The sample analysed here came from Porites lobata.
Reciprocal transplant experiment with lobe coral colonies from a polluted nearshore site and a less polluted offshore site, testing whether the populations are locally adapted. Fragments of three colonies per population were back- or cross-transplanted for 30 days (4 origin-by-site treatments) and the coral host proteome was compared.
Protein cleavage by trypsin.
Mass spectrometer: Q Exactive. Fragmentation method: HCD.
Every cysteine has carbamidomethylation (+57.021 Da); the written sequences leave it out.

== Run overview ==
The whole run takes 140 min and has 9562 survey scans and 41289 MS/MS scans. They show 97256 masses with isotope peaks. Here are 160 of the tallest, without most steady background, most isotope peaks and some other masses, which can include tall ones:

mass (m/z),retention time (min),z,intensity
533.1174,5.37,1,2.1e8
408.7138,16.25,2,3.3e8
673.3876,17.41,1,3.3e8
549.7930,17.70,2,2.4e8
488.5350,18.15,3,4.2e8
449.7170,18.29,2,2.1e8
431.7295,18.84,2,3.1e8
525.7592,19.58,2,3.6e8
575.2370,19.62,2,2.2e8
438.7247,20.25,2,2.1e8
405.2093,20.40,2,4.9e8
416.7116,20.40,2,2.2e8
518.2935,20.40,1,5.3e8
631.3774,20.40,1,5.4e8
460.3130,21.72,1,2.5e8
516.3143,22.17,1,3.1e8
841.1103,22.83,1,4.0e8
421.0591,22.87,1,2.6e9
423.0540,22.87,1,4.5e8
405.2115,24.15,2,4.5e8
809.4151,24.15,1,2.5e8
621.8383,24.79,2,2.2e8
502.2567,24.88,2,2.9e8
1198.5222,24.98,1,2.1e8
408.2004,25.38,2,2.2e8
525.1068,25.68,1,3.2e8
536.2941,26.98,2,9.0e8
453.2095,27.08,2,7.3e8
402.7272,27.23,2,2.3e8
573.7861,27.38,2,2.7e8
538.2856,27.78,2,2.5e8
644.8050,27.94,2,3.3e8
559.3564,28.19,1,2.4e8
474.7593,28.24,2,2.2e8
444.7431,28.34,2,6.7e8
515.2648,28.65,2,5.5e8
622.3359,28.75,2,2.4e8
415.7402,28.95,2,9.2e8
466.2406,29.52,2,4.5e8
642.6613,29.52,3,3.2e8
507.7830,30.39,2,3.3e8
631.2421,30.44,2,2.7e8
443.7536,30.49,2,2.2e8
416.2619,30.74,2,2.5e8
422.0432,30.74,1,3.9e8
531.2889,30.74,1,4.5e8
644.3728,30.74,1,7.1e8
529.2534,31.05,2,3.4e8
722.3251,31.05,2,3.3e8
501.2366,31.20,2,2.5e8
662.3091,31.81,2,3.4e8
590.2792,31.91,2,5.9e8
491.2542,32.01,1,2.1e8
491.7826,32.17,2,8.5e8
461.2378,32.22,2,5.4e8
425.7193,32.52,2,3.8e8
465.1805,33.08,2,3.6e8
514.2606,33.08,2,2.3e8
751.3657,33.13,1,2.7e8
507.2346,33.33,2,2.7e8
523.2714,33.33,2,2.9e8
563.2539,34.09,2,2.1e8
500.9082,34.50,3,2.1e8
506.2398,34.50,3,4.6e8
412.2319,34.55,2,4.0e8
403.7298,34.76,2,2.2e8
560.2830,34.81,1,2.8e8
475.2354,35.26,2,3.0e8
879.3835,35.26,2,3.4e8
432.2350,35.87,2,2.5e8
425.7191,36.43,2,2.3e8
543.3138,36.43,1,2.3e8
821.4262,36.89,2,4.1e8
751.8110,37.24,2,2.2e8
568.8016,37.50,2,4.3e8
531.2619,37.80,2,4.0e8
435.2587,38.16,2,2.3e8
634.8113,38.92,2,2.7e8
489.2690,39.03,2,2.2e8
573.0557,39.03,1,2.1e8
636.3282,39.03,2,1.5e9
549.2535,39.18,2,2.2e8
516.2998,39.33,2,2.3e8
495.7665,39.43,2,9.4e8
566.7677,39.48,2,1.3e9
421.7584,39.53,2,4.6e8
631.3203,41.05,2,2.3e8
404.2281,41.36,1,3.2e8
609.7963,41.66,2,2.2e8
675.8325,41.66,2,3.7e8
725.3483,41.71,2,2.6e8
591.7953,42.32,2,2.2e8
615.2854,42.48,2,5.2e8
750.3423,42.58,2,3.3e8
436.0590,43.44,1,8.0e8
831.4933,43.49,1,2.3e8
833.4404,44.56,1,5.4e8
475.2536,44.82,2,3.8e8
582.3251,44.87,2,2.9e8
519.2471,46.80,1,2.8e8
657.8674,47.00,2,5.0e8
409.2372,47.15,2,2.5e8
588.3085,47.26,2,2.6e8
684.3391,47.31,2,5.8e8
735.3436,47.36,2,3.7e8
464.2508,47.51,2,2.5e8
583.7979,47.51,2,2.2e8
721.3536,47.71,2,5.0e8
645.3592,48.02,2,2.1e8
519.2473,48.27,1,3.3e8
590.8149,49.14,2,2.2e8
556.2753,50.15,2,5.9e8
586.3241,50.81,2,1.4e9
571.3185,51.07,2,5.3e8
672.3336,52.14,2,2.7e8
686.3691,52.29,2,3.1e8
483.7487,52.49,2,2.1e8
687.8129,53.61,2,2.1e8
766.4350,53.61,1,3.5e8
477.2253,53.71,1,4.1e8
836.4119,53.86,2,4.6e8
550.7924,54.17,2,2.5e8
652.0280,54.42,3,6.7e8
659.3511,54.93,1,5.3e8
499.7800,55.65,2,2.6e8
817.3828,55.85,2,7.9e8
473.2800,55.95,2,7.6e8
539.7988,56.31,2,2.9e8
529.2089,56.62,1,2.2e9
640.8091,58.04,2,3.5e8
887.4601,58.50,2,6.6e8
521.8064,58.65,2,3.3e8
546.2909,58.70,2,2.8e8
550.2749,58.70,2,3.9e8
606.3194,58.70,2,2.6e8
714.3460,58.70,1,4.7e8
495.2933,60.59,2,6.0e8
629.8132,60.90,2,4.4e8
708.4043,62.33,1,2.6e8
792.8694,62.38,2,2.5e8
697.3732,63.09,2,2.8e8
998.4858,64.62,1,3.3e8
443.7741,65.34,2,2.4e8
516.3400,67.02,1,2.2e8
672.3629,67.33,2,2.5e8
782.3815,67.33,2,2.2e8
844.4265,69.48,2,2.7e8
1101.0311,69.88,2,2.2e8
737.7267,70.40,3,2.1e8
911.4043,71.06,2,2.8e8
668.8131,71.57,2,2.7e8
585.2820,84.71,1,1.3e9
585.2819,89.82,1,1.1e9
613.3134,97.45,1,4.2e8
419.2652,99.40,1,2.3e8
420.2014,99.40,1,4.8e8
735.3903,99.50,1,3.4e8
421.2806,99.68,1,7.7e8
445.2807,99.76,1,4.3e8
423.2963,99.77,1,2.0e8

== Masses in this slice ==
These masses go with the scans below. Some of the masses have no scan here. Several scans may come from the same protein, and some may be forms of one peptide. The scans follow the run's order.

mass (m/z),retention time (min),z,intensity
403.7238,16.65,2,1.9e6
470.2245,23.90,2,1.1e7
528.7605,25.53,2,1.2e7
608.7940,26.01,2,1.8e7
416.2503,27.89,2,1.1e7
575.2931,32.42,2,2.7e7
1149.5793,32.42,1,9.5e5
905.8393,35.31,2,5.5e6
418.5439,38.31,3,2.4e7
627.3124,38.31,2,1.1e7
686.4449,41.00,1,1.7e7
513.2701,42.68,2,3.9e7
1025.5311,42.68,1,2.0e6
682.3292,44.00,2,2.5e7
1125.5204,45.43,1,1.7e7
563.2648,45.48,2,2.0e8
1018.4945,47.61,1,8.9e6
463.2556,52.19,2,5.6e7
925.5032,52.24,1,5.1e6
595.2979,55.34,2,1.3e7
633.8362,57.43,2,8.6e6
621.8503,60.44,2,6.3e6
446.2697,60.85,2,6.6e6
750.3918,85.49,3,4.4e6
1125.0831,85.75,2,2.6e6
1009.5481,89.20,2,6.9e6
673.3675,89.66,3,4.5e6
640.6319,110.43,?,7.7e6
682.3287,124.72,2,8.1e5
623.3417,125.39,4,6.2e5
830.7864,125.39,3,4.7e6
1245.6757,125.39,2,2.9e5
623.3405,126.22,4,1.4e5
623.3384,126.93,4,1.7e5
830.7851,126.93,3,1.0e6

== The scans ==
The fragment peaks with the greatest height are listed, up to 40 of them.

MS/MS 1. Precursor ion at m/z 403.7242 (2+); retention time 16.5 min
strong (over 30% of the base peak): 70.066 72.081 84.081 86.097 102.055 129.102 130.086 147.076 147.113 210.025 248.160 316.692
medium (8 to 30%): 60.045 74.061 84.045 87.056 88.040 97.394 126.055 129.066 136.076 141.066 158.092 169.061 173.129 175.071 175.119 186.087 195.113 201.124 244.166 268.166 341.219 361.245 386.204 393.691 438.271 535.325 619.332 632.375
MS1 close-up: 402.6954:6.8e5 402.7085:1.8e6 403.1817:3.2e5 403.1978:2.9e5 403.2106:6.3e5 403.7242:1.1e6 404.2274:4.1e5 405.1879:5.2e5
Fragment annotation:
y1 +K	147.113
y2 +P	244.166
y3 +P	341.219
y4 +P	438.271
y5 +P	535.325
y5++	268.166
y6 +P	632.375
y6++	316.692
b2 +SS	175.071
y1-H2O	129.102
y1-NH3	130.086
a1	60.045
a2	147.076
int(PP)	195.113
Imm-P	70.066
Imm-K-NH3	84.081
Candidate: SSPPPPPK (prob. 99%)

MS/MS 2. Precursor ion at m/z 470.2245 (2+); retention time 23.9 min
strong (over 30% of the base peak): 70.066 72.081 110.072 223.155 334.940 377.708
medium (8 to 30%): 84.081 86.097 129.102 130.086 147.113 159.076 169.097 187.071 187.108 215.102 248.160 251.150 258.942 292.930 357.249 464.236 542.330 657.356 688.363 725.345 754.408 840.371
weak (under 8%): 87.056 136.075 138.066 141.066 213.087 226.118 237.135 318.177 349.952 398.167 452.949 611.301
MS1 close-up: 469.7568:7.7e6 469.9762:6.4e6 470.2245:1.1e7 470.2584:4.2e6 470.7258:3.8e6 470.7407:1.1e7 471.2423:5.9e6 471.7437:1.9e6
Fragment annotation:
y1 +K	147.113
y2 +T	248.160
y4 +SE	464.236
y5 +F	611.301
y6 +N	725.345
y7 +D	840.371
b2 +VD	215.102
y1-H2O	129.102
y1-NH3	130.086
a2	187.108
Imm-V	72.081
Imm-K-NH3	84.081
Imm-N	87.056
Candidate: VDNFSETK (prob. 99%)

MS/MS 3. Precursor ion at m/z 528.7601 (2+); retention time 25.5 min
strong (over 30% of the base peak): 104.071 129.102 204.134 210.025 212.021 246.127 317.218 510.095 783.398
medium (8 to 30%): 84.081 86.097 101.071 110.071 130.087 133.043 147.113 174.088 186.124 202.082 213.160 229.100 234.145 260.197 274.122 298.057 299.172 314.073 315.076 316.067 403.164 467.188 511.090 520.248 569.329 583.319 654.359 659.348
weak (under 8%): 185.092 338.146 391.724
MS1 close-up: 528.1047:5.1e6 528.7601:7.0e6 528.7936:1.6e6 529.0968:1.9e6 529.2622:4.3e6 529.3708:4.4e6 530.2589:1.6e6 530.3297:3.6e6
Fragment annotation:
y1 +K	147.113
y2 +G	204.134
y3 +I	317.218
y5 +HE	583.319
y6 +A	654.359
y7 +E	783.398
b2 +CL	274.122
b3 +E	403.164
y1-H2O	129.102
y1-NH3	130.087
y2-H2O	186.124
a1	133.043
a2	246.127
prec-NH3++	520.248
int(EAH)	338.146
int(EAHE)	467.188
Imm-K-NH3	84.081
Imm-L/I	86.097
Imm-H	110.071
Candidate: CLEAHEIGK (prob. 99%)

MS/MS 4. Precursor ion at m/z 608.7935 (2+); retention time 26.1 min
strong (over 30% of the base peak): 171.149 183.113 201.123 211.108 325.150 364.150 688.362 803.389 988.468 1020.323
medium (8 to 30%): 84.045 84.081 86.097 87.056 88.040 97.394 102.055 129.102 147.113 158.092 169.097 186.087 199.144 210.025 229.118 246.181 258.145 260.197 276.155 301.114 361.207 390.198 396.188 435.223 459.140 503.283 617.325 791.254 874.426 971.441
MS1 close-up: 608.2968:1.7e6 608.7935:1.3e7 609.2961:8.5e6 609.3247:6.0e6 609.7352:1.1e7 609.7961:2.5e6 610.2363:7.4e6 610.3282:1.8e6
Fragment annotation:
y1 +K	147.113
y2 +E	276.155
y3 +N	390.198
y4 +L	503.283
y5 +N	617.325
y6 +A	688.362
y7 +D	803.389
y8 +A	874.426
y9 +N	988.468
b2 +EV	229.118
y1-H2O	129.102
y2-H2O	258.145
y9-NH3	971.441
b2-H2O	211.108
b3-H2O	325.150
b4-H2O	396.188
a1	102.055
a2	201.123
int(NA-CO)	158.092
int(NA)	186.087
int(NAD)	301.114
Imm-E-H2O	84.045
Imm-K-NH3	84.081
Imm-L/I	86.097
Imm-N	87.056
Imm-D	88.040
Candidate: EVNADANLNEK (prob. 99%)

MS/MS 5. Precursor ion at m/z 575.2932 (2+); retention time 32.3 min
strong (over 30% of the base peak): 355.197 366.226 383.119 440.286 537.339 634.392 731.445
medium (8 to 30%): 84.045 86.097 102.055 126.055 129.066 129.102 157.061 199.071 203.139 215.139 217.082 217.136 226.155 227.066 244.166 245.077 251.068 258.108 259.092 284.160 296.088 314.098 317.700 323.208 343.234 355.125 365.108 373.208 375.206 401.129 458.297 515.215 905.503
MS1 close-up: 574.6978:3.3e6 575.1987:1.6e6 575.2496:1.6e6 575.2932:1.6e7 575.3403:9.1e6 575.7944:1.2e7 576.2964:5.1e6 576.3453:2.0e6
Fragment annotation:
y3 +PKV	343.234
y4 +P	440.286
y5 +P	537.339
y6 +P	634.392
y6++	317.700
y7 +P	731.445
y7++	366.226
y9 +SS	905.503
b2 +ED	245.077
b2-H2O	227.066
b3-H2O	314.098
b4-H2O	401.129
a1	102.055
a2	217.082
int(PK)	226.155
int(PPK)	323.208
Imm-E-H2O	84.045
Candidate: EDSSPPPPPKV (prob. 99%)

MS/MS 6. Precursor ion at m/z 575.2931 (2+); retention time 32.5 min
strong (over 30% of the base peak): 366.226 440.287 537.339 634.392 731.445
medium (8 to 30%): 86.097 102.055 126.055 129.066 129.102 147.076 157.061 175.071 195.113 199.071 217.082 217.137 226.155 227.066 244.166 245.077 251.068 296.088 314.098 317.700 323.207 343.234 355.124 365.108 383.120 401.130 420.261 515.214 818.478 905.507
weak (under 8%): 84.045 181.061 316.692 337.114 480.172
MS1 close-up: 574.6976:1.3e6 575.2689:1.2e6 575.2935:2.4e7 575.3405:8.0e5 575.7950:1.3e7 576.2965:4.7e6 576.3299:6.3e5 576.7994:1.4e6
The same precursor as scan 5 and at about the same time. The peaks in common include scan 5's y3, y4, y5, y6, y6++, y7, y7++ and y9.
Fragment annotation:
y3 +PKV	343.234
y4 +P	440.287
y5 +P	537.339
y6 +P	634.392
y6++	317.700
y7 +P	731.445
y7++	366.226
y8 +S	818.478
y9 +S	905.507
b2 +ED	245.077
b2-H2O	227.066
b3-H2O	314.098
b4-H2O	401.130
a1	102.055
a2	217.082
int(SS-CO)	147.076
int(SS-H2O)	157.061
int(SS)	175.071
int(PP)	195.113
int(PK)	226.155
int(PPK)	323.207
int(PPPK)	420.261
Imm-E-H2O	84.045
Candidate: EDSSPPPPPKV (prob. 99%)

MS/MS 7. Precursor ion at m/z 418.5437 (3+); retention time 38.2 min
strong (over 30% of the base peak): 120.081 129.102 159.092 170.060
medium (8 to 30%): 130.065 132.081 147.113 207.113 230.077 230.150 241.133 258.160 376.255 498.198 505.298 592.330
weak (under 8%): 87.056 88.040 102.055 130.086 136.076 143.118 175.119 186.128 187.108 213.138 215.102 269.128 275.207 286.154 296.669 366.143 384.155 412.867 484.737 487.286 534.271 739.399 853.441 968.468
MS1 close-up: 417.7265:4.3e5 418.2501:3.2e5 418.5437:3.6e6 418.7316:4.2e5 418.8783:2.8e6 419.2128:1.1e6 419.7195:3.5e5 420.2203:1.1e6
Fragment annotation:
y1 +K	147.113
y2 +K	275.207
y3 +T	376.255
y4 +E	505.298
y5 +S	592.330
y5++	296.669
y6 +F	739.399
y7 +N	853.441
y8 +D	968.468
y8++	484.737
y9++ +V	534.271
b2 +WV	286.154
y1-H2O	129.102
y1-NH3	130.086
y4-H2O	487.286
b4-NH3	498.198
a2	258.160
prec-NH3+++	412.867
int(VD-CO)	187.108
int(VD)	215.102
int(DN)	230.077
int(TK)	230.150
Imm-N	87.056
Imm-D	88.040
Imm-E	102.055
Imm-F	120.081
Imm-W	159.092
Candidate: WVDNFSETKK (prob. 99%)

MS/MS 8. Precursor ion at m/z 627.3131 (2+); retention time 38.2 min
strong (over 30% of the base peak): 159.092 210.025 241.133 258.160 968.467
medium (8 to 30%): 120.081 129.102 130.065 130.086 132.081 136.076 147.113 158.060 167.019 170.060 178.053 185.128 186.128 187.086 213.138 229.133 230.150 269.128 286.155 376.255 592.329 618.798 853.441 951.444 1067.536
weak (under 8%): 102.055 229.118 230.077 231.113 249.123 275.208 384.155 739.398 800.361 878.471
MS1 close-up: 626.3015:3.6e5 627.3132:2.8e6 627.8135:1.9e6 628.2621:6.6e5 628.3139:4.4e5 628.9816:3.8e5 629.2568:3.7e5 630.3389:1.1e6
The same neutral mass as scan 7, in a different charge state and at about the same time. Recurring here: scan 7's b2, y1, y2, y3, y5, y6, y7 and y8.
Fragment annotation:
y1 +K	147.113
y2 +K	275.208
y3 +T	376.255
y5 +SE	592.329
y6 +F	739.398
y7 +N	853.441
y8 +D	968.467
y9 +V	1067.536
b2 +WV	286.155
y1-H2O	129.102
y1-NH3	130.086
y8-NH3	951.444
a2	258.160
prec-NH3++	618.798
int(DN)	230.077
int(TK)	230.150
Imm-E	102.055
Imm-F	120.081
Imm-W	159.092
Candidate: WVDNFSETKK (prob. 99%)

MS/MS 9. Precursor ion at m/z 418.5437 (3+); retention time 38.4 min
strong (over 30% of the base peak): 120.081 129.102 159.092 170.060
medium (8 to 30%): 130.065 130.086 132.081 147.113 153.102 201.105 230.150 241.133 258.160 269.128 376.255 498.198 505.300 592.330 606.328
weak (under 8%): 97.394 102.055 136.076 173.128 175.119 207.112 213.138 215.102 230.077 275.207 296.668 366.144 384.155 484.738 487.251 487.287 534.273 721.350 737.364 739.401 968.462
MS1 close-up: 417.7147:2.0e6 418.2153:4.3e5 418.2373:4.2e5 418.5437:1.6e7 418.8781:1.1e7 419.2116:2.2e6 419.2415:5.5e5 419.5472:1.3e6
The same precursor as scan 7 and at about the same time. The peaks in common include scan 7's y3, y4, y5, y5++, y6, y8, y8++ and y9++.
Fragment annotation:
y1 +K	147.113
y2 +K	275.207
y3 +T	376.255
y4 +E	505.300
y5 +S	592.330
y5++	296.668
y6 +F	739.401
y8 +DN	968.462
y8++	484.738
y9++ +V	534.273
y1-H2O	129.102
y1-NH3	130.086
y4-H2O	487.287
b4-NH3	498.198
a2	258.160
int(VD)	215.102
int(DN)	230.077
int(TK)	230.150
Imm-E	102.055
Imm-F	120.081
Imm-W	159.092
Candidate: WVDNFSETKK (prob. 99%)

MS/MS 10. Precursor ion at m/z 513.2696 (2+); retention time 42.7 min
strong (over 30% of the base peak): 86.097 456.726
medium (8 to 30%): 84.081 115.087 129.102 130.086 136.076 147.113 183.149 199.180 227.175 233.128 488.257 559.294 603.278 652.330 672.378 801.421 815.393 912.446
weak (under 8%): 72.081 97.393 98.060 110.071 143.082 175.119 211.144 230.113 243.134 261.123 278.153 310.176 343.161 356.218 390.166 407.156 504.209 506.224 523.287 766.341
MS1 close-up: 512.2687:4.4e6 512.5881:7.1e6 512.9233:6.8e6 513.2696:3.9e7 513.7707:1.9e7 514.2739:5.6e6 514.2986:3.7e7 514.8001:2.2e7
Fragment annotation:
y1 +K	147.113
y2 +Y	310.176
y4 +NV	523.287
y5 +E	652.330
y6 +Y	815.393
y7 +P	912.446
y7++	456.726
b2 +IP	211.144
y1-H2O	129.102
y1-NH3	130.086
a2	183.149
int(PY-CO)	233.128
int(PY)	261.123
int(ENV)	343.161
int(PYE)	390.166
int(YEN)	407.156
int(PYEN)	504.209
int(YENV)	506.224
int(PYENV)	603.278
int(PYENVY)	766.341
Imm-V	72.081
Imm-K-NH3	84.081
Imm-L/I	86.097
Imm-Y	136.076
Candidate: IPYENVYK (prob. 99%)

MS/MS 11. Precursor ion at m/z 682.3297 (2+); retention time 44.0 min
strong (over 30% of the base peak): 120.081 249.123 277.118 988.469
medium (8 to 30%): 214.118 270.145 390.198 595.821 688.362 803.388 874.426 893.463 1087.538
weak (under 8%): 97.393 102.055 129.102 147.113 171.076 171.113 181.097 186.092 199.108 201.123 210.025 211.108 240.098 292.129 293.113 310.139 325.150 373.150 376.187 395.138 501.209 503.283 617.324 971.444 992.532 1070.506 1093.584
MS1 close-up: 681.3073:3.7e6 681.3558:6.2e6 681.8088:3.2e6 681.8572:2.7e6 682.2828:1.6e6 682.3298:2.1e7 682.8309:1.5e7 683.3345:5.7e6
Compared with scan 4, the neutral mass is about 147.07 Da heavier. Shared peaks include that scan's y1, y3, y4, y5, y6, y7, y8 and y9. Shifted by that mass: scan 4's b2 to 376.187 (b3 here).
Fragment annotation:
y1 +K	147.113
y3 +NE	390.198
y4 +L	503.283
y5 +N	617.324
y6 +A	688.362
y7 +D	803.388
y8 +A	874.426
y9 +N	988.469
y10 +V	1087.538
b2 +FE	277.118
b3 +V	376.187
y1-H2O	129.102
y9-NH3	971.444
a2	249.123
int(VN)	214.118
Imm-E	102.055
Imm-F	120.081
Candidate: FEVNADANLNEK (prob. 99%)

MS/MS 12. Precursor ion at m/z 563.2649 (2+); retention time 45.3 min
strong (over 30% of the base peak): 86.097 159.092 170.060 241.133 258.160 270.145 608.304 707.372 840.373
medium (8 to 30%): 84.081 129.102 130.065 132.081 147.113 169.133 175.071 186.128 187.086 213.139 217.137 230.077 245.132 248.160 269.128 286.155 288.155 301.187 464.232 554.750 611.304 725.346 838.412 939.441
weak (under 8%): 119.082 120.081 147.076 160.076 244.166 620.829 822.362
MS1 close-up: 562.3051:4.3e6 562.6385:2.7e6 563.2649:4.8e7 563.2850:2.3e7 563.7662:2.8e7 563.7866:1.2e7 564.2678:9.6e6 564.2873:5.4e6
Compared with scan 7, this peptide measures about 128.09 Da lighter. The peaks in common include scan 7's b2 and y1. Moved by the same mass: that scan's y3 to 248.160 (y2 here), y5 to 464.232 (y4 here), y6 to 611.304 (y5 here), y7 to 725.346 (y6 here), y8 to 840.373 (y7 here).
Fragment annotation:
y1 +K	147.113
y2 +T	248.160
y4 +SE	464.232
y5 +F	611.304
y6 +N	725.346
y7 +D	840.373
y8 +V	939.441
b2 +WV	286.155
y1-H2O	129.102
y7-H2O	822.362
a2	258.160
prec-NH3++	554.750
int(DN)	230.077
Imm-K-NH3	84.081
Imm-F	120.081
Imm-W	159.092
Candidate: WVDNFSETK (prob. 99%)
Likely co-fragmented peptide: SSLMVGSYGPK (2+), giving b2 175.071, y2 244.166, b3 288.155, y3 301.187, y6 608.304, y7 707.372, y8 838.412

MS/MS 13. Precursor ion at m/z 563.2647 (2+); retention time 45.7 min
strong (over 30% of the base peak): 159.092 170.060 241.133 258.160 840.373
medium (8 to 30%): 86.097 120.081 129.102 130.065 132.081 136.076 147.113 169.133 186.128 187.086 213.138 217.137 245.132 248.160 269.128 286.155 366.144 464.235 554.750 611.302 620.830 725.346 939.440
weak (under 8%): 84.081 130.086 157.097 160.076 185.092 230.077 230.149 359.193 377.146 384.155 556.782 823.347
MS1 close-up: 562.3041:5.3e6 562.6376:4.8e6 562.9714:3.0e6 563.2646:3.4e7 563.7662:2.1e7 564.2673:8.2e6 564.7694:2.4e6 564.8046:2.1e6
Same precursor as scan 12 and at about the same time. Recurring here: that scan's b2, y1, y2, y4, y5, y6, y7 and y8.
Fragment annotation:
y1 +K	147.113
y2 +T	248.160
y4 +SE	464.235
y5 +F	611.302
y6 +N	725.346
y7 +D	840.373
y8 +V	939.440
b2 +WV	286.155
y1-H2O	129.102
y1-NH3	130.086
y2-H2O	230.149
y3-H2O	359.193
y7-NH3	823.347
a2	258.160
prec-NH3++	554.750
int(DN)	230.077
int(DNF)	377.146
Imm-K-NH3	84.081
Imm-F	120.081
Imm-W	159.092
Candidate: WVDNFSETK (prob. 99%)

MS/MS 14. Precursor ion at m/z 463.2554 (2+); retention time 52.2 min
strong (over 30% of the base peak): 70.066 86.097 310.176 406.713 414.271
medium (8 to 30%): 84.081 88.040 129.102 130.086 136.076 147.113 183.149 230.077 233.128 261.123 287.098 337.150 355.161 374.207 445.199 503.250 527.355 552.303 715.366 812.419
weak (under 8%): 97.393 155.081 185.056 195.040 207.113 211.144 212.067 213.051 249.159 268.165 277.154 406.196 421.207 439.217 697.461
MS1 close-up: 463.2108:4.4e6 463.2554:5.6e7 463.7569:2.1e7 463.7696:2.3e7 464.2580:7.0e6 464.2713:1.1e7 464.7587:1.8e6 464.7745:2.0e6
Fragment annotation:
y1 +K	147.113
y2 +Y	310.176
y3 +E	439.217
y4 +L	552.303
y5 +Y	715.366
y6 +P	812.419
y6++	406.713
b2 +LP	211.144
b3 +Y	374.207
y1-H2O	129.102
y1-NH3	130.086
y3-H2O	421.207
a2	183.149
int(PY-CO)	233.128
int(YL-CO)	249.159
int(PY)	261.123
int(YL)	277.154
int(YLE)	406.196
int(PYLE)	503.250
Imm-P	70.066
Imm-K-NH3	84.081
Imm-L/I	86.097
Imm-Y	136.076
Candidate: LPYLEYK (prob. 99%)

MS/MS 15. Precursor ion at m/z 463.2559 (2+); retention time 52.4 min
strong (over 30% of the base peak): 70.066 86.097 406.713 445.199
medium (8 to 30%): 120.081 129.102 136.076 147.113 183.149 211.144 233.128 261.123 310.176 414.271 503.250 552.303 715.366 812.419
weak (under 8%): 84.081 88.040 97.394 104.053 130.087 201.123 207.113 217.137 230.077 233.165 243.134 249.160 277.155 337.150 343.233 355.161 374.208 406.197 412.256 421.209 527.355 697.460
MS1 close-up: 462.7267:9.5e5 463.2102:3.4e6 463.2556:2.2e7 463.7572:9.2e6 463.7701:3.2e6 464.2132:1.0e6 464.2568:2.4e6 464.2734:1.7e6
Same precursor as scan 14 and at about the same time. The peaks in common include scan 14's b2, b3, y1, y2, y4, y5, y6 and y6++.
Fragment annotation:
y1 +K	147.113
y2 +Y	310.176
y4 +LE	552.303
y5 +Y	715.366
y6 +P	812.419
y6++	406.713
b2 +LP	211.144
b3 +Y	374.208
y1-H2O	129.102
y1-NH3	130.087
y3-H2O	421.209
a2	183.149
int(PY-CO)	233.128
int(LE)	243.134
int(YL-CO)	249.160
int(PY)	261.123
int(YL)	277.155
int(YLE)	406.197
int(PYLE)	503.250
Imm-P	70.066
Imm-K-NH3	84.081
Imm-L/I	86.097
Imm-Y	136.076
Candidate: LPYLEYK (prob. 99%)

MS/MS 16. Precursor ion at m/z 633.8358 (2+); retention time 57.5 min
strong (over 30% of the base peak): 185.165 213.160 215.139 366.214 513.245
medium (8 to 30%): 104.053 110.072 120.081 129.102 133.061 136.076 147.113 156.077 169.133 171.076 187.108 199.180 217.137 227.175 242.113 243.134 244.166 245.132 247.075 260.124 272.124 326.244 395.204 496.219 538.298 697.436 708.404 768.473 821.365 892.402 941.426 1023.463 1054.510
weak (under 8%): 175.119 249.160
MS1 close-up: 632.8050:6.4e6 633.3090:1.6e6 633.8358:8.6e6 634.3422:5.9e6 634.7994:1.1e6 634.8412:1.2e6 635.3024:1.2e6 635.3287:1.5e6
Fragment annotation:
y1 +N	133.061
y4 +PPW	513.245
y7 +YQH	941.426
y8 +I	1054.510
b2 +VI	213.160
b3 +I	326.244
y4-NH3	496.219
a2	185.165
int(II-CO)	199.180
int(II)	227.175
Imm-H	110.072
Imm-Y	136.076
Candidate: VIIYQHPPWN (prob. 70%)

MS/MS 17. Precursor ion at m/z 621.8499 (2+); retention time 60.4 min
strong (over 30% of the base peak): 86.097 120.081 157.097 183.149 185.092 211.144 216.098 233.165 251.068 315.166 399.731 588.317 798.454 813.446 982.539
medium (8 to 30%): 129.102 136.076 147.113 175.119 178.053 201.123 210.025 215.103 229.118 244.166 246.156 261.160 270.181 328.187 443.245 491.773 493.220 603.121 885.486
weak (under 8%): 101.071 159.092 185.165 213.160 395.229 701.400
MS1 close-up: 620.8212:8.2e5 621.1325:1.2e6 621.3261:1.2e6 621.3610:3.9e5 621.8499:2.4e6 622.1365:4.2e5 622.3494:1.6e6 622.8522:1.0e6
Fragment annotation:
y1 +K	147.113
y5	588.317
y6 +L	701.400
y7 +P	798.454
y7++	399.731
y8 +S	885.486
y8++	443.245
y9 +P	982.539
y9++	491.773
b2 +FI	261.160
y1-H2O	129.102
a2	233.165
int(PS-CO)	157.097
int(IP-CO)	183.149
int(PS)	185.092
int(IP)	211.144
int(IPSP)	395.229
Imm-L/I	86.097
Imm-F	120.081
Candidate: FIPSPLPACIK (prob. 99%)

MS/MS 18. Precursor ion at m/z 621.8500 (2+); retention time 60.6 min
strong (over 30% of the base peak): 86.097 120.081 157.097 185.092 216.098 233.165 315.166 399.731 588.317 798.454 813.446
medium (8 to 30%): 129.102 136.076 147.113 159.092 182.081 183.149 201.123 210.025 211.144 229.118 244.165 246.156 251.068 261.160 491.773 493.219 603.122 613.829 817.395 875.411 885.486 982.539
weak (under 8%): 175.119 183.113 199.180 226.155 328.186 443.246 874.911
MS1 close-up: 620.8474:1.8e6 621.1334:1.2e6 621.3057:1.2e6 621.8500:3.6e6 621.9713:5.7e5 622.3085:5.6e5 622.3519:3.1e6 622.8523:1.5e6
The same precursor as scan 17 and at about the same time. Shared peaks include that scan's y1, y5, y7, y7++, y8, y8++, y9 and y9++.
Fragment annotation:
y1 +K	147.113
y5	588.317
y7 +PL	798.454
y7++	399.731
y8 +S	885.486
y8++	443.246
y9 +P	982.539
y9++	491.773
b2 +FI	261.160
y1-H2O	129.102
a2	233.165
int(PS-CO)	157.097
int(IP-CO)	183.149
int(PS)	185.092
int(IP)	211.144
Imm-L/I	86.097
Imm-F	120.081
Candidate: FIPSPLPACIK (prob. 99%)

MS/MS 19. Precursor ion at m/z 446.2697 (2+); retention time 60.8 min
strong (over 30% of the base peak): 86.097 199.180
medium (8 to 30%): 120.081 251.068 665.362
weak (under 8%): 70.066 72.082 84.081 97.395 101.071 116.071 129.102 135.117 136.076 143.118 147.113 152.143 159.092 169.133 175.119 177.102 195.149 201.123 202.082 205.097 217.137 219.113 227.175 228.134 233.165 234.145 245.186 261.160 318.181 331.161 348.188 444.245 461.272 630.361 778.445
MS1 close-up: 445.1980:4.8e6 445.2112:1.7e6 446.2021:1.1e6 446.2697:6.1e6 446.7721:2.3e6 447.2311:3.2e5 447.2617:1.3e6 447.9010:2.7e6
Fragment annotation:
y1 +K	147.113
y2 +S	234.145
y3 +N	348.188
y4 +L	461.272
y6 +GF	665.362
y7 +L	778.445
b2 +LL	227.175
y1-H2O	129.102
y3-NH3	331.161
y4-NH3	444.245
a2	199.180
int(GF-CO)	177.102
int(NS)	202.082
int(GF)	205.097
int(LN)	228.134
int(FL-CO)	233.165
int(FL)	261.160
int(LGF)	318.181
Imm-K-NH3	84.081
Imm-L/I	86.097
Imm-F	120.081
Candidate: LLGFLNSK (prob. 99%)

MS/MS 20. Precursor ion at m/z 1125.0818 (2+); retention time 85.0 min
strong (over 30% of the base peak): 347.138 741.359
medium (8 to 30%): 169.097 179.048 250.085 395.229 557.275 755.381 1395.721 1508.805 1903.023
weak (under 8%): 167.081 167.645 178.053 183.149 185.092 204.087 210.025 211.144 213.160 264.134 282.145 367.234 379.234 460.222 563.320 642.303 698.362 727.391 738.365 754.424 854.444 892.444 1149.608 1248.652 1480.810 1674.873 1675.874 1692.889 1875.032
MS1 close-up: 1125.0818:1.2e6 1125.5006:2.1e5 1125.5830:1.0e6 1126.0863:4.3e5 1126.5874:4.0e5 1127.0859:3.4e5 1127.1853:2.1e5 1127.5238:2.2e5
Fragment annotation:
y1 +C	179.048
y2 +A	250.085
y3 +P	347.138
y4 +L	460.222
y5 +P	557.275
y7 +PS	741.359
y8 +I	854.444
b2 +VI	213.160
b6	754.424
b10	1248.652
b11 +F	1395.721
b11++	698.362
b12 +I	1508.805
b14 +PS	1692.889
b16 +PL	1903.023
b14-H2O	1674.873
b14-NH3	1675.874
a12	1480.810
a16	1875.032
int(PS-H2O)	167.081
int(PA)	169.097
int(IP-CO)	183.149
int(PS)	185.092
int(IP)	211.144
int(PSP-H2O)	264.134
int(PSP)	282.145
int(PLPA)	379.234
int(IPSP)	395.229
int(PSPLPA)	563.320
int(PPWNF)	642.303
Candidate: VIIYQHPPWNFIPSPLPAC (prob. 99%)

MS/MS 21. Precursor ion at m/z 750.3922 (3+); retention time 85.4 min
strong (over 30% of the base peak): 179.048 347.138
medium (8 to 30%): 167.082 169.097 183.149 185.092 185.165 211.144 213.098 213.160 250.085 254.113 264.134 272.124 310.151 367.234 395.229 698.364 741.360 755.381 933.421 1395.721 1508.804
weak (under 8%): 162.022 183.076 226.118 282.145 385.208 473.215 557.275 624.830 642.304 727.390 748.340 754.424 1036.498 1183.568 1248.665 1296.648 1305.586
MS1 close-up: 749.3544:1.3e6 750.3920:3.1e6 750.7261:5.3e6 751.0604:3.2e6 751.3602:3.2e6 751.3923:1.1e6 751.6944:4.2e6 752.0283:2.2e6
The same neutral mass as scan 20, in a different charge state and at about the same time. Recurring here: that scan's b11, b11++, b12, y1, y2, y3, y5 and y7.
Fragment annotation:
y1 +C	179.048
y2 +A	250.085
y3 +P	347.138
y5 +PL	557.275
y7 +PS	741.360
b2 +VI	213.160
b6	754.424
b10++	624.830
b11 +F	1395.721
b11++	698.364
b12 +I	1508.804
a2	185.165
int(PS-H2O)	167.082
int(PA)	169.097
int(IP-CO)	183.149
int(PS)	185.092
int(IP)	211.144
int(PSP-H2O)	264.134
int(PSP)	282.145
int(IPSP)	395.229
int(PPWNF)	642.304
Candidate: VIIYQHPPWNFIPSPLPAC (prob. 99%)

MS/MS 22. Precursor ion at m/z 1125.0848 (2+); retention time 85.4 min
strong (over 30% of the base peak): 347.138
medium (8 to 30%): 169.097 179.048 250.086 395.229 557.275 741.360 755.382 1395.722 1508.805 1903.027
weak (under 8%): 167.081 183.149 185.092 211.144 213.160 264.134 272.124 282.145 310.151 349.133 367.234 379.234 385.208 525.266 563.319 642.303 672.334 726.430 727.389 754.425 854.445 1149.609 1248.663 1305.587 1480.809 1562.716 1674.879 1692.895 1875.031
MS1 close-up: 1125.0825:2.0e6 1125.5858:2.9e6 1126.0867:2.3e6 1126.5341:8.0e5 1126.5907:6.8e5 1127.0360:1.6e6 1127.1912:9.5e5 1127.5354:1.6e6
The same neutral mass as scan 21, at another charge and at about the same time. The peaks in common include that scan's b6, b11, b12, y1, y2, y3, y5 and y7.
Fragment annotation:
y1 +C	179.048
y2 +A	250.086
y3 +P	347.138
y5 +PL	557.275
y7 +PS	741.360
y8 +I	854.445
b2 +VI	213.160
b6	754.425
b10	1248.663
b11 +F	1395.722
b12 +I	1508.805
b14 +PS	1692.895
b16 +PL	1903.027
b14-H2O	1674.879
a6	726.430
a12	1480.809
a16	1875.031
int(PS-H2O)	167.081
int(PA)	169.097
int(IP-CO)	183.149
int(PS)	185.092
int(IP)	211.144
int(PSP-H2O)	264.134
int(PSP)	282.145
int(PLPA)	379.234
int(IPSP)	395.229
int(PSPLPA)	563.319
int(PPWNF)	642.303
int(PPWNFI)	755.382
Candidate: VIIYQHPPWNFIPSPLPAC (prob. 99%)

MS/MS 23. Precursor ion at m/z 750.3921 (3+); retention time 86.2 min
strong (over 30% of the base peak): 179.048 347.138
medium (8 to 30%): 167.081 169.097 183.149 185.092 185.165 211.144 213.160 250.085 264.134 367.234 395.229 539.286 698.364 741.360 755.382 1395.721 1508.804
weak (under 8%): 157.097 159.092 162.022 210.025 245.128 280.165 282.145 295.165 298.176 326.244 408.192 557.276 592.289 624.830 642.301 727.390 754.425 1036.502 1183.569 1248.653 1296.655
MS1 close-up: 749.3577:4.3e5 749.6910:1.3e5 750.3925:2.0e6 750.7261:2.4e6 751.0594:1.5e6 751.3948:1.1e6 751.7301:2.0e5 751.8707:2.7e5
The same precursor as scan 21. Shared peaks include that scan's b11, b11++, b12, y1, y2, y3, y5 and y7.
Fragment annotation:
y1 +C	179.048
y2 +A	250.085
y3 +P	347.138
y5 +PL	557.276
y7 +PS	741.360
b2 +VI	213.160
b3 +I	326.244
b6 +YQH	754.425
b10	1248.653
b10++	624.830
b11 +F	1395.721
b11++	698.364
b12 +I	1508.804
a2	185.165
int(PS-CO)	157.097
int(PS-H2O)	167.081
int(PA)	169.097
int(IP-CO)	183.149
int(PS)	185.092
int(IP)	211.144
int(PSP-H2O)	264.134
int(IPS-H2O)	280.165
int(PSP)	282.145
int(IPS)	298.176
int(IPSP)	395.229
int(PPWNF)	642.301
int(PPWNFI)	755.382
Imm-W	159.092
Candidate: VIIYQHPPWNFIPSPLPAC (prob. 99%)

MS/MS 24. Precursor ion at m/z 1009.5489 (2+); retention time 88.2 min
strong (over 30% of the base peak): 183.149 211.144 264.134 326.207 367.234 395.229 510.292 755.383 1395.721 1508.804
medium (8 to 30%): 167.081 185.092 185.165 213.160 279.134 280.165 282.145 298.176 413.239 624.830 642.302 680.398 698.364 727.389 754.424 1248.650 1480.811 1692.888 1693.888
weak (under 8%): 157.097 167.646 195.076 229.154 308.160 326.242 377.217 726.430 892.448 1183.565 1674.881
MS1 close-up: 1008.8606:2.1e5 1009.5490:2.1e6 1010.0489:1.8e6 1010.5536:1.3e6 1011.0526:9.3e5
Compared with scan 20, the neutral mass is about 231.07 Da lighter. Recurring here: that scan's b2, b6, b10, b11, b11++, b12 and b14. Moved by the same mass: scan 20's y4 to 229.154 (y2 here), y5 to 326.207 (y3 here), y7 to 510.292 (y5 here).
Fragment annotation:
y2 +LP	229.154
y3 +P	326.207
y4 +S	413.239
y5 +P	510.292
b2 +VI	213.160
b3 +I	326.242
b6 +YQH	754.424
b10	1248.650
b10++	624.830
b11 +F	1395.721
b11++	698.364
b12 +I	1508.804
b14 +PS	1692.888
y2-H2O	211.144
y4-H2O	395.229
b14-H2O	1674.881
a2	185.165
a6	726.430
a12	1480.811
int(PS-CO)	157.097
int(PS-H2O)	167.081
int(PS)	185.092
int(PSP-H2O)	264.134
int(IPS-H2O)	280.165
int(PSP)	282.145
int(IPS)	298.176
int(PPWNF)	642.302
int(PPWNFI)	755.383
b14 isotope	1693.888
Candidate: VIIYQHPPWNFIPSPLP (prob. 99%)

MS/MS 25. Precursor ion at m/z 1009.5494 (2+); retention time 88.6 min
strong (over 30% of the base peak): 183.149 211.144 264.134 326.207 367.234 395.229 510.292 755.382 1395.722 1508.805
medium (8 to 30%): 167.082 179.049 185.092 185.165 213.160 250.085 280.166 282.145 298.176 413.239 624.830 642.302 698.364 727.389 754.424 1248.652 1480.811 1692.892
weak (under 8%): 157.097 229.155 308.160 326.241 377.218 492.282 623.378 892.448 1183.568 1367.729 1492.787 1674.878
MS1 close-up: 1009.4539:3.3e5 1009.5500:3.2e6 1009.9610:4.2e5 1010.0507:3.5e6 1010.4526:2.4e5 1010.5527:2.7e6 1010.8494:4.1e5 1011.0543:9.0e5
The same precursor as scan 24 and at about the same time. Recurring here: scan 24's b11, b11++, b12, b14, y2, y3, y4 and y5.
Fragment annotation:
y2 +LP	229.155
y3 +P	326.207
y4 +S	413.239
y5 +P	510.292
y6 +I	623.378
b2 +VI	213.160
b3 +I	326.241
b6 +YQH	754.424
b10	1248.652
b10++	624.830
b11 +F	1395.722
b11++	698.364
b12 +I	1508.805
b14 +PS	1692.892
y2-H2O	211.144
y4-H2O	395.229
y5-H2O	492.282
b14-H2O	1674.878
a2	185.165
a11	1367.729
a12	1480.811
int(PS-CO)	157.097
int(PS-H2O)	167.082
int(PS)	185.092
int(PSP-H2O)	264.134
int(IPS-H2O)	280.166
int(PSP)	282.145
int(IPS)	298.176
int(PPWNF)	642.302
int(PPWNFI)	755.382
Candidate: VIIYQHPPWNFIPSPLP (prob. 99%)

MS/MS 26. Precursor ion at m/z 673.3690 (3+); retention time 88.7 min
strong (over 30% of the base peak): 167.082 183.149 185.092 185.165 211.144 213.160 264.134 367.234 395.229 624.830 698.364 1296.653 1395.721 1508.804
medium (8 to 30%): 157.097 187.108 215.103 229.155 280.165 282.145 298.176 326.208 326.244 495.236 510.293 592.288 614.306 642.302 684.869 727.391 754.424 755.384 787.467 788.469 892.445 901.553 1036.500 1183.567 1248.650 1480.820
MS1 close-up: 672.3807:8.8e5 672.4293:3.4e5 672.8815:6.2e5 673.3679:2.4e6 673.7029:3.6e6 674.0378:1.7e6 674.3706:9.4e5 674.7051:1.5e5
The same neutral mass as scan 25, at another charge and at about the same time. Shared peaks include scan 25's b10, b10++, b11, b11++, b12, y2, y3 and y5.
Fragment annotation:
y2 +LP	229.155
y3 +P	326.208
y5 +PS	510.293
b2 +VI	213.160
b3 +I	326.244
b6 +YQH	754.424
b10	1248.650
b10++	624.830
b11 +F	1395.721
b11++	698.364
b12 +I	1508.804
y2-H2O	211.144
y4-H2O	395.229
a2	185.165
a12	1480.820
int(PS-CO)	157.097
int(PS-H2O)	167.082
int(PS)	185.092
int(PSP-H2O)	264.134
int(IPS-H2O)	280.165
int(PSP)	282.145
int(IPS)	298.176
int(PPWN)	495.236
int(PPWNF)	642.302
int(PPWNFI)	755.384
Candidate: VIIYQHPPWNFIPSPLP (prob. 99%)

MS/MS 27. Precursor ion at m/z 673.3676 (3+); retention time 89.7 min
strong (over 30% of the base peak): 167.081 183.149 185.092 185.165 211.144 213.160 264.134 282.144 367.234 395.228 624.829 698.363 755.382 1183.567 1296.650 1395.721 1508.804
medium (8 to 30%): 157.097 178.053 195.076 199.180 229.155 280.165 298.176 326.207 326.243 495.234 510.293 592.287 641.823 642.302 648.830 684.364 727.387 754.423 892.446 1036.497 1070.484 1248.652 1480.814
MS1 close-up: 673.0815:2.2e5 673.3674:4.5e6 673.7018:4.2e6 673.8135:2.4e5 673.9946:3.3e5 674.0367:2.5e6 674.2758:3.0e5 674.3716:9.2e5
The same neutral mass as scan 24, in a different charge state. The peaks in common include that scan's b10, b10++, b11, b11++, b12, y2, y3 and y5.
Fragment annotation:
y2 +LP	229.155
y3 +P	326.207
y5 +PS	510.293
b2 +VI	213.160
b3 +I	326.243
b6 +YQH	754.423
b10	1248.652
b10++	624.829
b11 +F	1395.721
b11++	698.363
b12 +I	1508.804
y2-H2O	211.144
y4-H2O	395.228
a2	185.165
a12	1480.814
int(PS-CO)	157.097
int(PS-H2O)	167.081
int(PS)	185.092
int(PSP-H2O)	264.134
int(IPS-H2O)	280.165
int(PSP)	282.144
int(IPS)	298.176
int(PPWN)	495.234
int(PPWNF)	642.302
int(PPWNFI)	755.382
Candidate: VIIYQHPPWNFIPSPLP (prob. 99%)

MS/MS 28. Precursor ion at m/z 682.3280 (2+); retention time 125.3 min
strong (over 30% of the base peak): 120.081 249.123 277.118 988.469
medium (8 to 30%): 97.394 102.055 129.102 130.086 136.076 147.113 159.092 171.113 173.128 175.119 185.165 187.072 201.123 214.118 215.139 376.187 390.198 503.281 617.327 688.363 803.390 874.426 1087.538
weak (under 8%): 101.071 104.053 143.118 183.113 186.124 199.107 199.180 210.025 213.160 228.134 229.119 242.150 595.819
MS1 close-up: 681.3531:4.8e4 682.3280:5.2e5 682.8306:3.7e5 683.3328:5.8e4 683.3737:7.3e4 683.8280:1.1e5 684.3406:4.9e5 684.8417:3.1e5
The same precursor as scan 11, but 81 min later. The peaks in common include that scan's y3, y4, y5, y6, y7, y8, y9 and y10.
Fragment annotation:
y1 +K	147.113
y3 +NE	390.198
y4 +L	503.281
y5 +N	617.327
y6 +A	688.363
y7 +D	803.390
y8 +A	874.426
y9 +N	988.469
y10 +V	1087.538
b2 +FE	277.118
b3 +V	376.187
y1-H2O	129.102
y1-NH3	130.086
a2	249.123
int(VN-CO)	186.124
int(AD)	187.072
int(EV-CO)	201.123
int(VN)	214.118
int(NL)	228.134
int(EV)	229.119
Imm-E	102.055
Imm-F	120.081
Candidate: FEVNADANLNEK (prob. 99%)

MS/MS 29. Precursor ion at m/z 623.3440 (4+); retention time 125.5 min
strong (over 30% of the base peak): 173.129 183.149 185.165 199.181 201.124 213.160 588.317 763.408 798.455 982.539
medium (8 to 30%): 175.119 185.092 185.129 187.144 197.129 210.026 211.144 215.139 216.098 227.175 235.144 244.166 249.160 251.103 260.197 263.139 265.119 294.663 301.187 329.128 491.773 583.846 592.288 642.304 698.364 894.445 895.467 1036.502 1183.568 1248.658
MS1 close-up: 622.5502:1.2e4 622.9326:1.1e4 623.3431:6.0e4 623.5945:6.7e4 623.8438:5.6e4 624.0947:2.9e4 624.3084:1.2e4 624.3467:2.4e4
Against scan 22, the neutral mass is about 241.19 Da heavier. Shared peaks include that scan's b2 and b10. Moved by the same mass: scan 22's y3 to 588.317 (y5 here), y5 to 798.455 (y7 here), y7 to 982.539 (y9 here).
Fragment annotation:
y2 +IK	260.197
y5 +PAC	588.317
y5++	294.663
y7 +PL	798.455
y9 +PS	982.539
y9++	491.773
b2 +VI	213.160
b10	1248.658
b11++ +F	698.364
b15++	895.467
a2	185.165
int(IP-CO)	183.149
int(PS)	185.092
int(II-CO)	199.181
int(IP)	211.144
int(II)	227.175
int(PAC)	329.128
int(PPWNF)	642.304
Candidate: VIIYQHPPWNFIPSPLPACIK (prob. 90%)

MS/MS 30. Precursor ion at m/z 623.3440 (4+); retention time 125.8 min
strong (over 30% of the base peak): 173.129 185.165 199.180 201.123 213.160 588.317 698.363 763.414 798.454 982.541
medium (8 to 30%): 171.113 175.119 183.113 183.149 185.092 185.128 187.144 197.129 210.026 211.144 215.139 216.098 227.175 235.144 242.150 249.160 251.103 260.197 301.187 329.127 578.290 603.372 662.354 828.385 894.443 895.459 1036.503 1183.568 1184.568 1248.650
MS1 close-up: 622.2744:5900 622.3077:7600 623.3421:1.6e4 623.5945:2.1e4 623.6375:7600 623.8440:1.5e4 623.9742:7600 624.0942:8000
The same precursor as scan 29 and at about the same time. The peaks in common include scan 29's b2, b10, b11++, y2, y5, y7 and y9.
Fragment annotation:
y2 +IK	260.197
y5 +PAC	588.317
y7 +PL	798.454
y9 +PS	982.541
b2 +VI	213.160
b10	1248.650
b11++ +F	698.363
a2	185.165
int(IP-CO)	183.149
int(PS)	185.092
int(II-CO)	199.180
int(IP)	211.144
int(II)	227.175
int(PAC)	329.127
Candidate: VIIYQHPPWNFIPSPLPACIK (prob. 90%)

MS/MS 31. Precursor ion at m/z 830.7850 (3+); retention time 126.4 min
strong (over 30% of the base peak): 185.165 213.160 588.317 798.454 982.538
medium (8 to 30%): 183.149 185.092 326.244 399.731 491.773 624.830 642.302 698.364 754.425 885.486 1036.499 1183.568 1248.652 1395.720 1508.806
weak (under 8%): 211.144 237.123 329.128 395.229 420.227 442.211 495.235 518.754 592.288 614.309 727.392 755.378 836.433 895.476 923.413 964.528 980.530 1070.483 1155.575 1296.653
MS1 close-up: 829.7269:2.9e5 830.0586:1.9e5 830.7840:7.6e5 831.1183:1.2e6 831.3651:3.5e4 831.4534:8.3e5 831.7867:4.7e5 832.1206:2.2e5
The same neutral mass as scan 29, at another charge. Recurring here: scan 29's b2, b10, b11++, b15++, y5, y7, y9 and y9++.
Fragment annotation:
y3 +CIK	420.227
y5 +PA	588.317
y7 +PL	798.454
y7++	399.731
y8 +S	885.486
y9 +P	982.538
y9++	491.773
b2 +VI	213.160
b3 +I	326.244
b6 +YQH	754.425
b10	1248.652
b10++	624.830
b11 +F	1395.720
b11++	698.364
b12 +I	1508.806
b15++ +PSP	895.476
y9-H2O	964.528
a2	185.165
int(IP-CO)	183.149
int(PS)	185.092
int(IP)	211.144
int(PAC)	329.128
int(IPSP)	395.229
int(LPAC)	442.211
int(PPWN)	495.235
int(PPWNF)	642.302
Candidate: VIIYQHPPWNFIPSPLPACIK (prob. 99%)

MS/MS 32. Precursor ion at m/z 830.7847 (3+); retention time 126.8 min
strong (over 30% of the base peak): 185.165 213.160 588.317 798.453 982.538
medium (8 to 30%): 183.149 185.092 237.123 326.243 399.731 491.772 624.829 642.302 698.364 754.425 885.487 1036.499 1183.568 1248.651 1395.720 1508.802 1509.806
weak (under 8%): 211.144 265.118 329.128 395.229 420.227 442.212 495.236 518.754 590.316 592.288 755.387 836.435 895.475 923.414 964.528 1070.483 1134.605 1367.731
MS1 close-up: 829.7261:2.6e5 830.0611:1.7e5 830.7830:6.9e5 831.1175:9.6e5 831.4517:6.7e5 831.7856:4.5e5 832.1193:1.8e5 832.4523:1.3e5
Same precursor as scan 31 and at about the same time. Shared peaks include scan 31's b15++, y3, y5, y7, y7++, y8, y9 and y9++.
Fragment annotation:
y3 +CIK	420.227
y5 +PA	588.317
y7 +PL	798.453
y7++	399.731
y8 +S	885.487
y9 +P	982.538
y9++	491.772
b2 +VI	213.160
b3 +I	326.243
b6 +YQH	754.425
b9 +PPW	1134.605
b10 +N	1248.651
b10++	624.829
b11 +F	1395.720
b11++	698.364
b12 +I	1508.802
b15++ +PSP	895.475
y9-H2O	964.528
a2	185.165
a11	1367.731
int(IP-CO)	183.149
int(PS)	185.092
int(IP)	211.144
int(PAC)	329.128
int(IPSP)	395.229
int(LPAC)	442.212
int(PPWN)	495.236
int(PPWNF)	642.302
int(PPWNFI)	755.387
b12 isotope	1509.806
Candidate: VIIYQHPPWNFIPSPLPACIK (prob. 99%)

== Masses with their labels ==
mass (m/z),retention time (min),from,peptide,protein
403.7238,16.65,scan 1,SSPPPPPK,Failed axon connections protein (A0ABN8NQE3)
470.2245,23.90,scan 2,VDNFSETK,Failed axon connections protein (A0ABN8NQE3)
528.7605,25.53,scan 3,CLEAHEIGK,Failed axon connections protein (A0ABN8NQE3)
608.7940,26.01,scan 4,EVNADANLNEK,Failed axon connections protein (A0ABN8NQE3)
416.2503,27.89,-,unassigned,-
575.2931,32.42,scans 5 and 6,EDSSPPPPPKV,Failed axon connections protein (A0ABN8NQE3)
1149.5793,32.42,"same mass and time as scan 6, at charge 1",EDSSPPPPPKV,Failed axon connections protein (A0ABN8NQE3)
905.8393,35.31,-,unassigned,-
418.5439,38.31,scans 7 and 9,WVDNFSETKK,Failed axon connections protein (A0ABN8NQE3)
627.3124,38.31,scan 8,WVDNFSETKK,Failed axon connections protein (A0ABN8NQE3)
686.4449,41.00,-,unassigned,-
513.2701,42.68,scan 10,IPYENVYK,Failed axon connections protein (A0ABN8NQE3)
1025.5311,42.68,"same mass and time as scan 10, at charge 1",IPYENVYK,Failed axon connections protein (A0ABN8NQE3)
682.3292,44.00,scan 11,FEVNADANLNEK,Failed axon connections protein (A0ABN8NQE3)
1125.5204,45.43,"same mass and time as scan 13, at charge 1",WVDNFSETK,Failed axon connections protein (A0ABN8NQE3)
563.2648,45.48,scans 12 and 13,WVDNFSETK,Failed axon connections protein (A0ABN8NQE3)
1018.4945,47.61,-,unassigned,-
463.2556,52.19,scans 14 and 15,LPYLEYK,Failed axon connections protein (A0ABN8NQE3)
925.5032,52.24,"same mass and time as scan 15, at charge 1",LPYLEYK,Failed axon connections protein (A0ABN8NQE3)
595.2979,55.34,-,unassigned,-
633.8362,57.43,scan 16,VIIYQHPPWN (uncertain),"Failed axon connections protein (A0ABN8NQE3), if the peptide is right"
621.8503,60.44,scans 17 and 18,FIPSPLPACIK,Failed axon connections protein (A0ABN8NQE3)
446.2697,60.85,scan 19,LLGFLNSK,Failed axon connections protein (A0ABN8NQE3)
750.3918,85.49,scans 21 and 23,VIIYQHPPWNFIPSPLPAC,Failed axon connections protein (A0ABN8NQE3)
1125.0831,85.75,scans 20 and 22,VIIYQHPPWNFIPSPLPAC,Failed axon connections protein (A0ABN8NQE3)
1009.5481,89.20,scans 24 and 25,VIIYQHPPWNFIPSPLP,Failed axon connections protein (A0ABN8NQE3)
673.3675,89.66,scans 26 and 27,VIIYQHPPWNFIPSPLP,Failed axon connections protein (A0ABN8NQE3)
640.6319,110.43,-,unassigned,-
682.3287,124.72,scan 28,FEVNADANLNEK,Failed axon connections protein (A0ABN8NQE3)
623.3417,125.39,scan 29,VIIYQHPPWNFIPSPLPACIK,Failed axon connections protein (A0ABN8NQE3)
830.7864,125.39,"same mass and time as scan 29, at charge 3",VIIYQHPPWNFIPSPLPACIK,Failed axon connections protein (A0ABN8NQE3)
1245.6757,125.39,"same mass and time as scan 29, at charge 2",VIIYQHPPWNFIPSPLPACIK,Failed axon connections protein (A0ABN8NQE3)
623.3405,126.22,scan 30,VIIYQHPPWNFIPSPLPACIK,Failed axon connections protein (A0ABN8NQE3)
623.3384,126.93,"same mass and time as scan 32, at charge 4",VIIYQHPPWNFIPSPLPACIK,Failed axon connections protein (A0ABN8NQE3)
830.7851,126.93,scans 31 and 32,VIIYQHPPWNFIPSPLPACIK,Failed axon connections protein (A0ABN8NQE3)

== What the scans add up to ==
- Scans 1, 2, 3, 4, 5, 6, 7, 8, 9, 10, 11, 12, 13, 14, 15, 17, 18, 19, 20, 21, 22, 23, 24, 25, 26, 27, 28, 29, 30, 31 and 32: 15 peptides of Failed axon connections protein (PLOB_00025530, A0ABN8NQE3). These scans cover residues 66-96, 106-113, 120-126, 134-153, 178-187 and 211-219 of its 422 residues. Scan 16 may belong here too.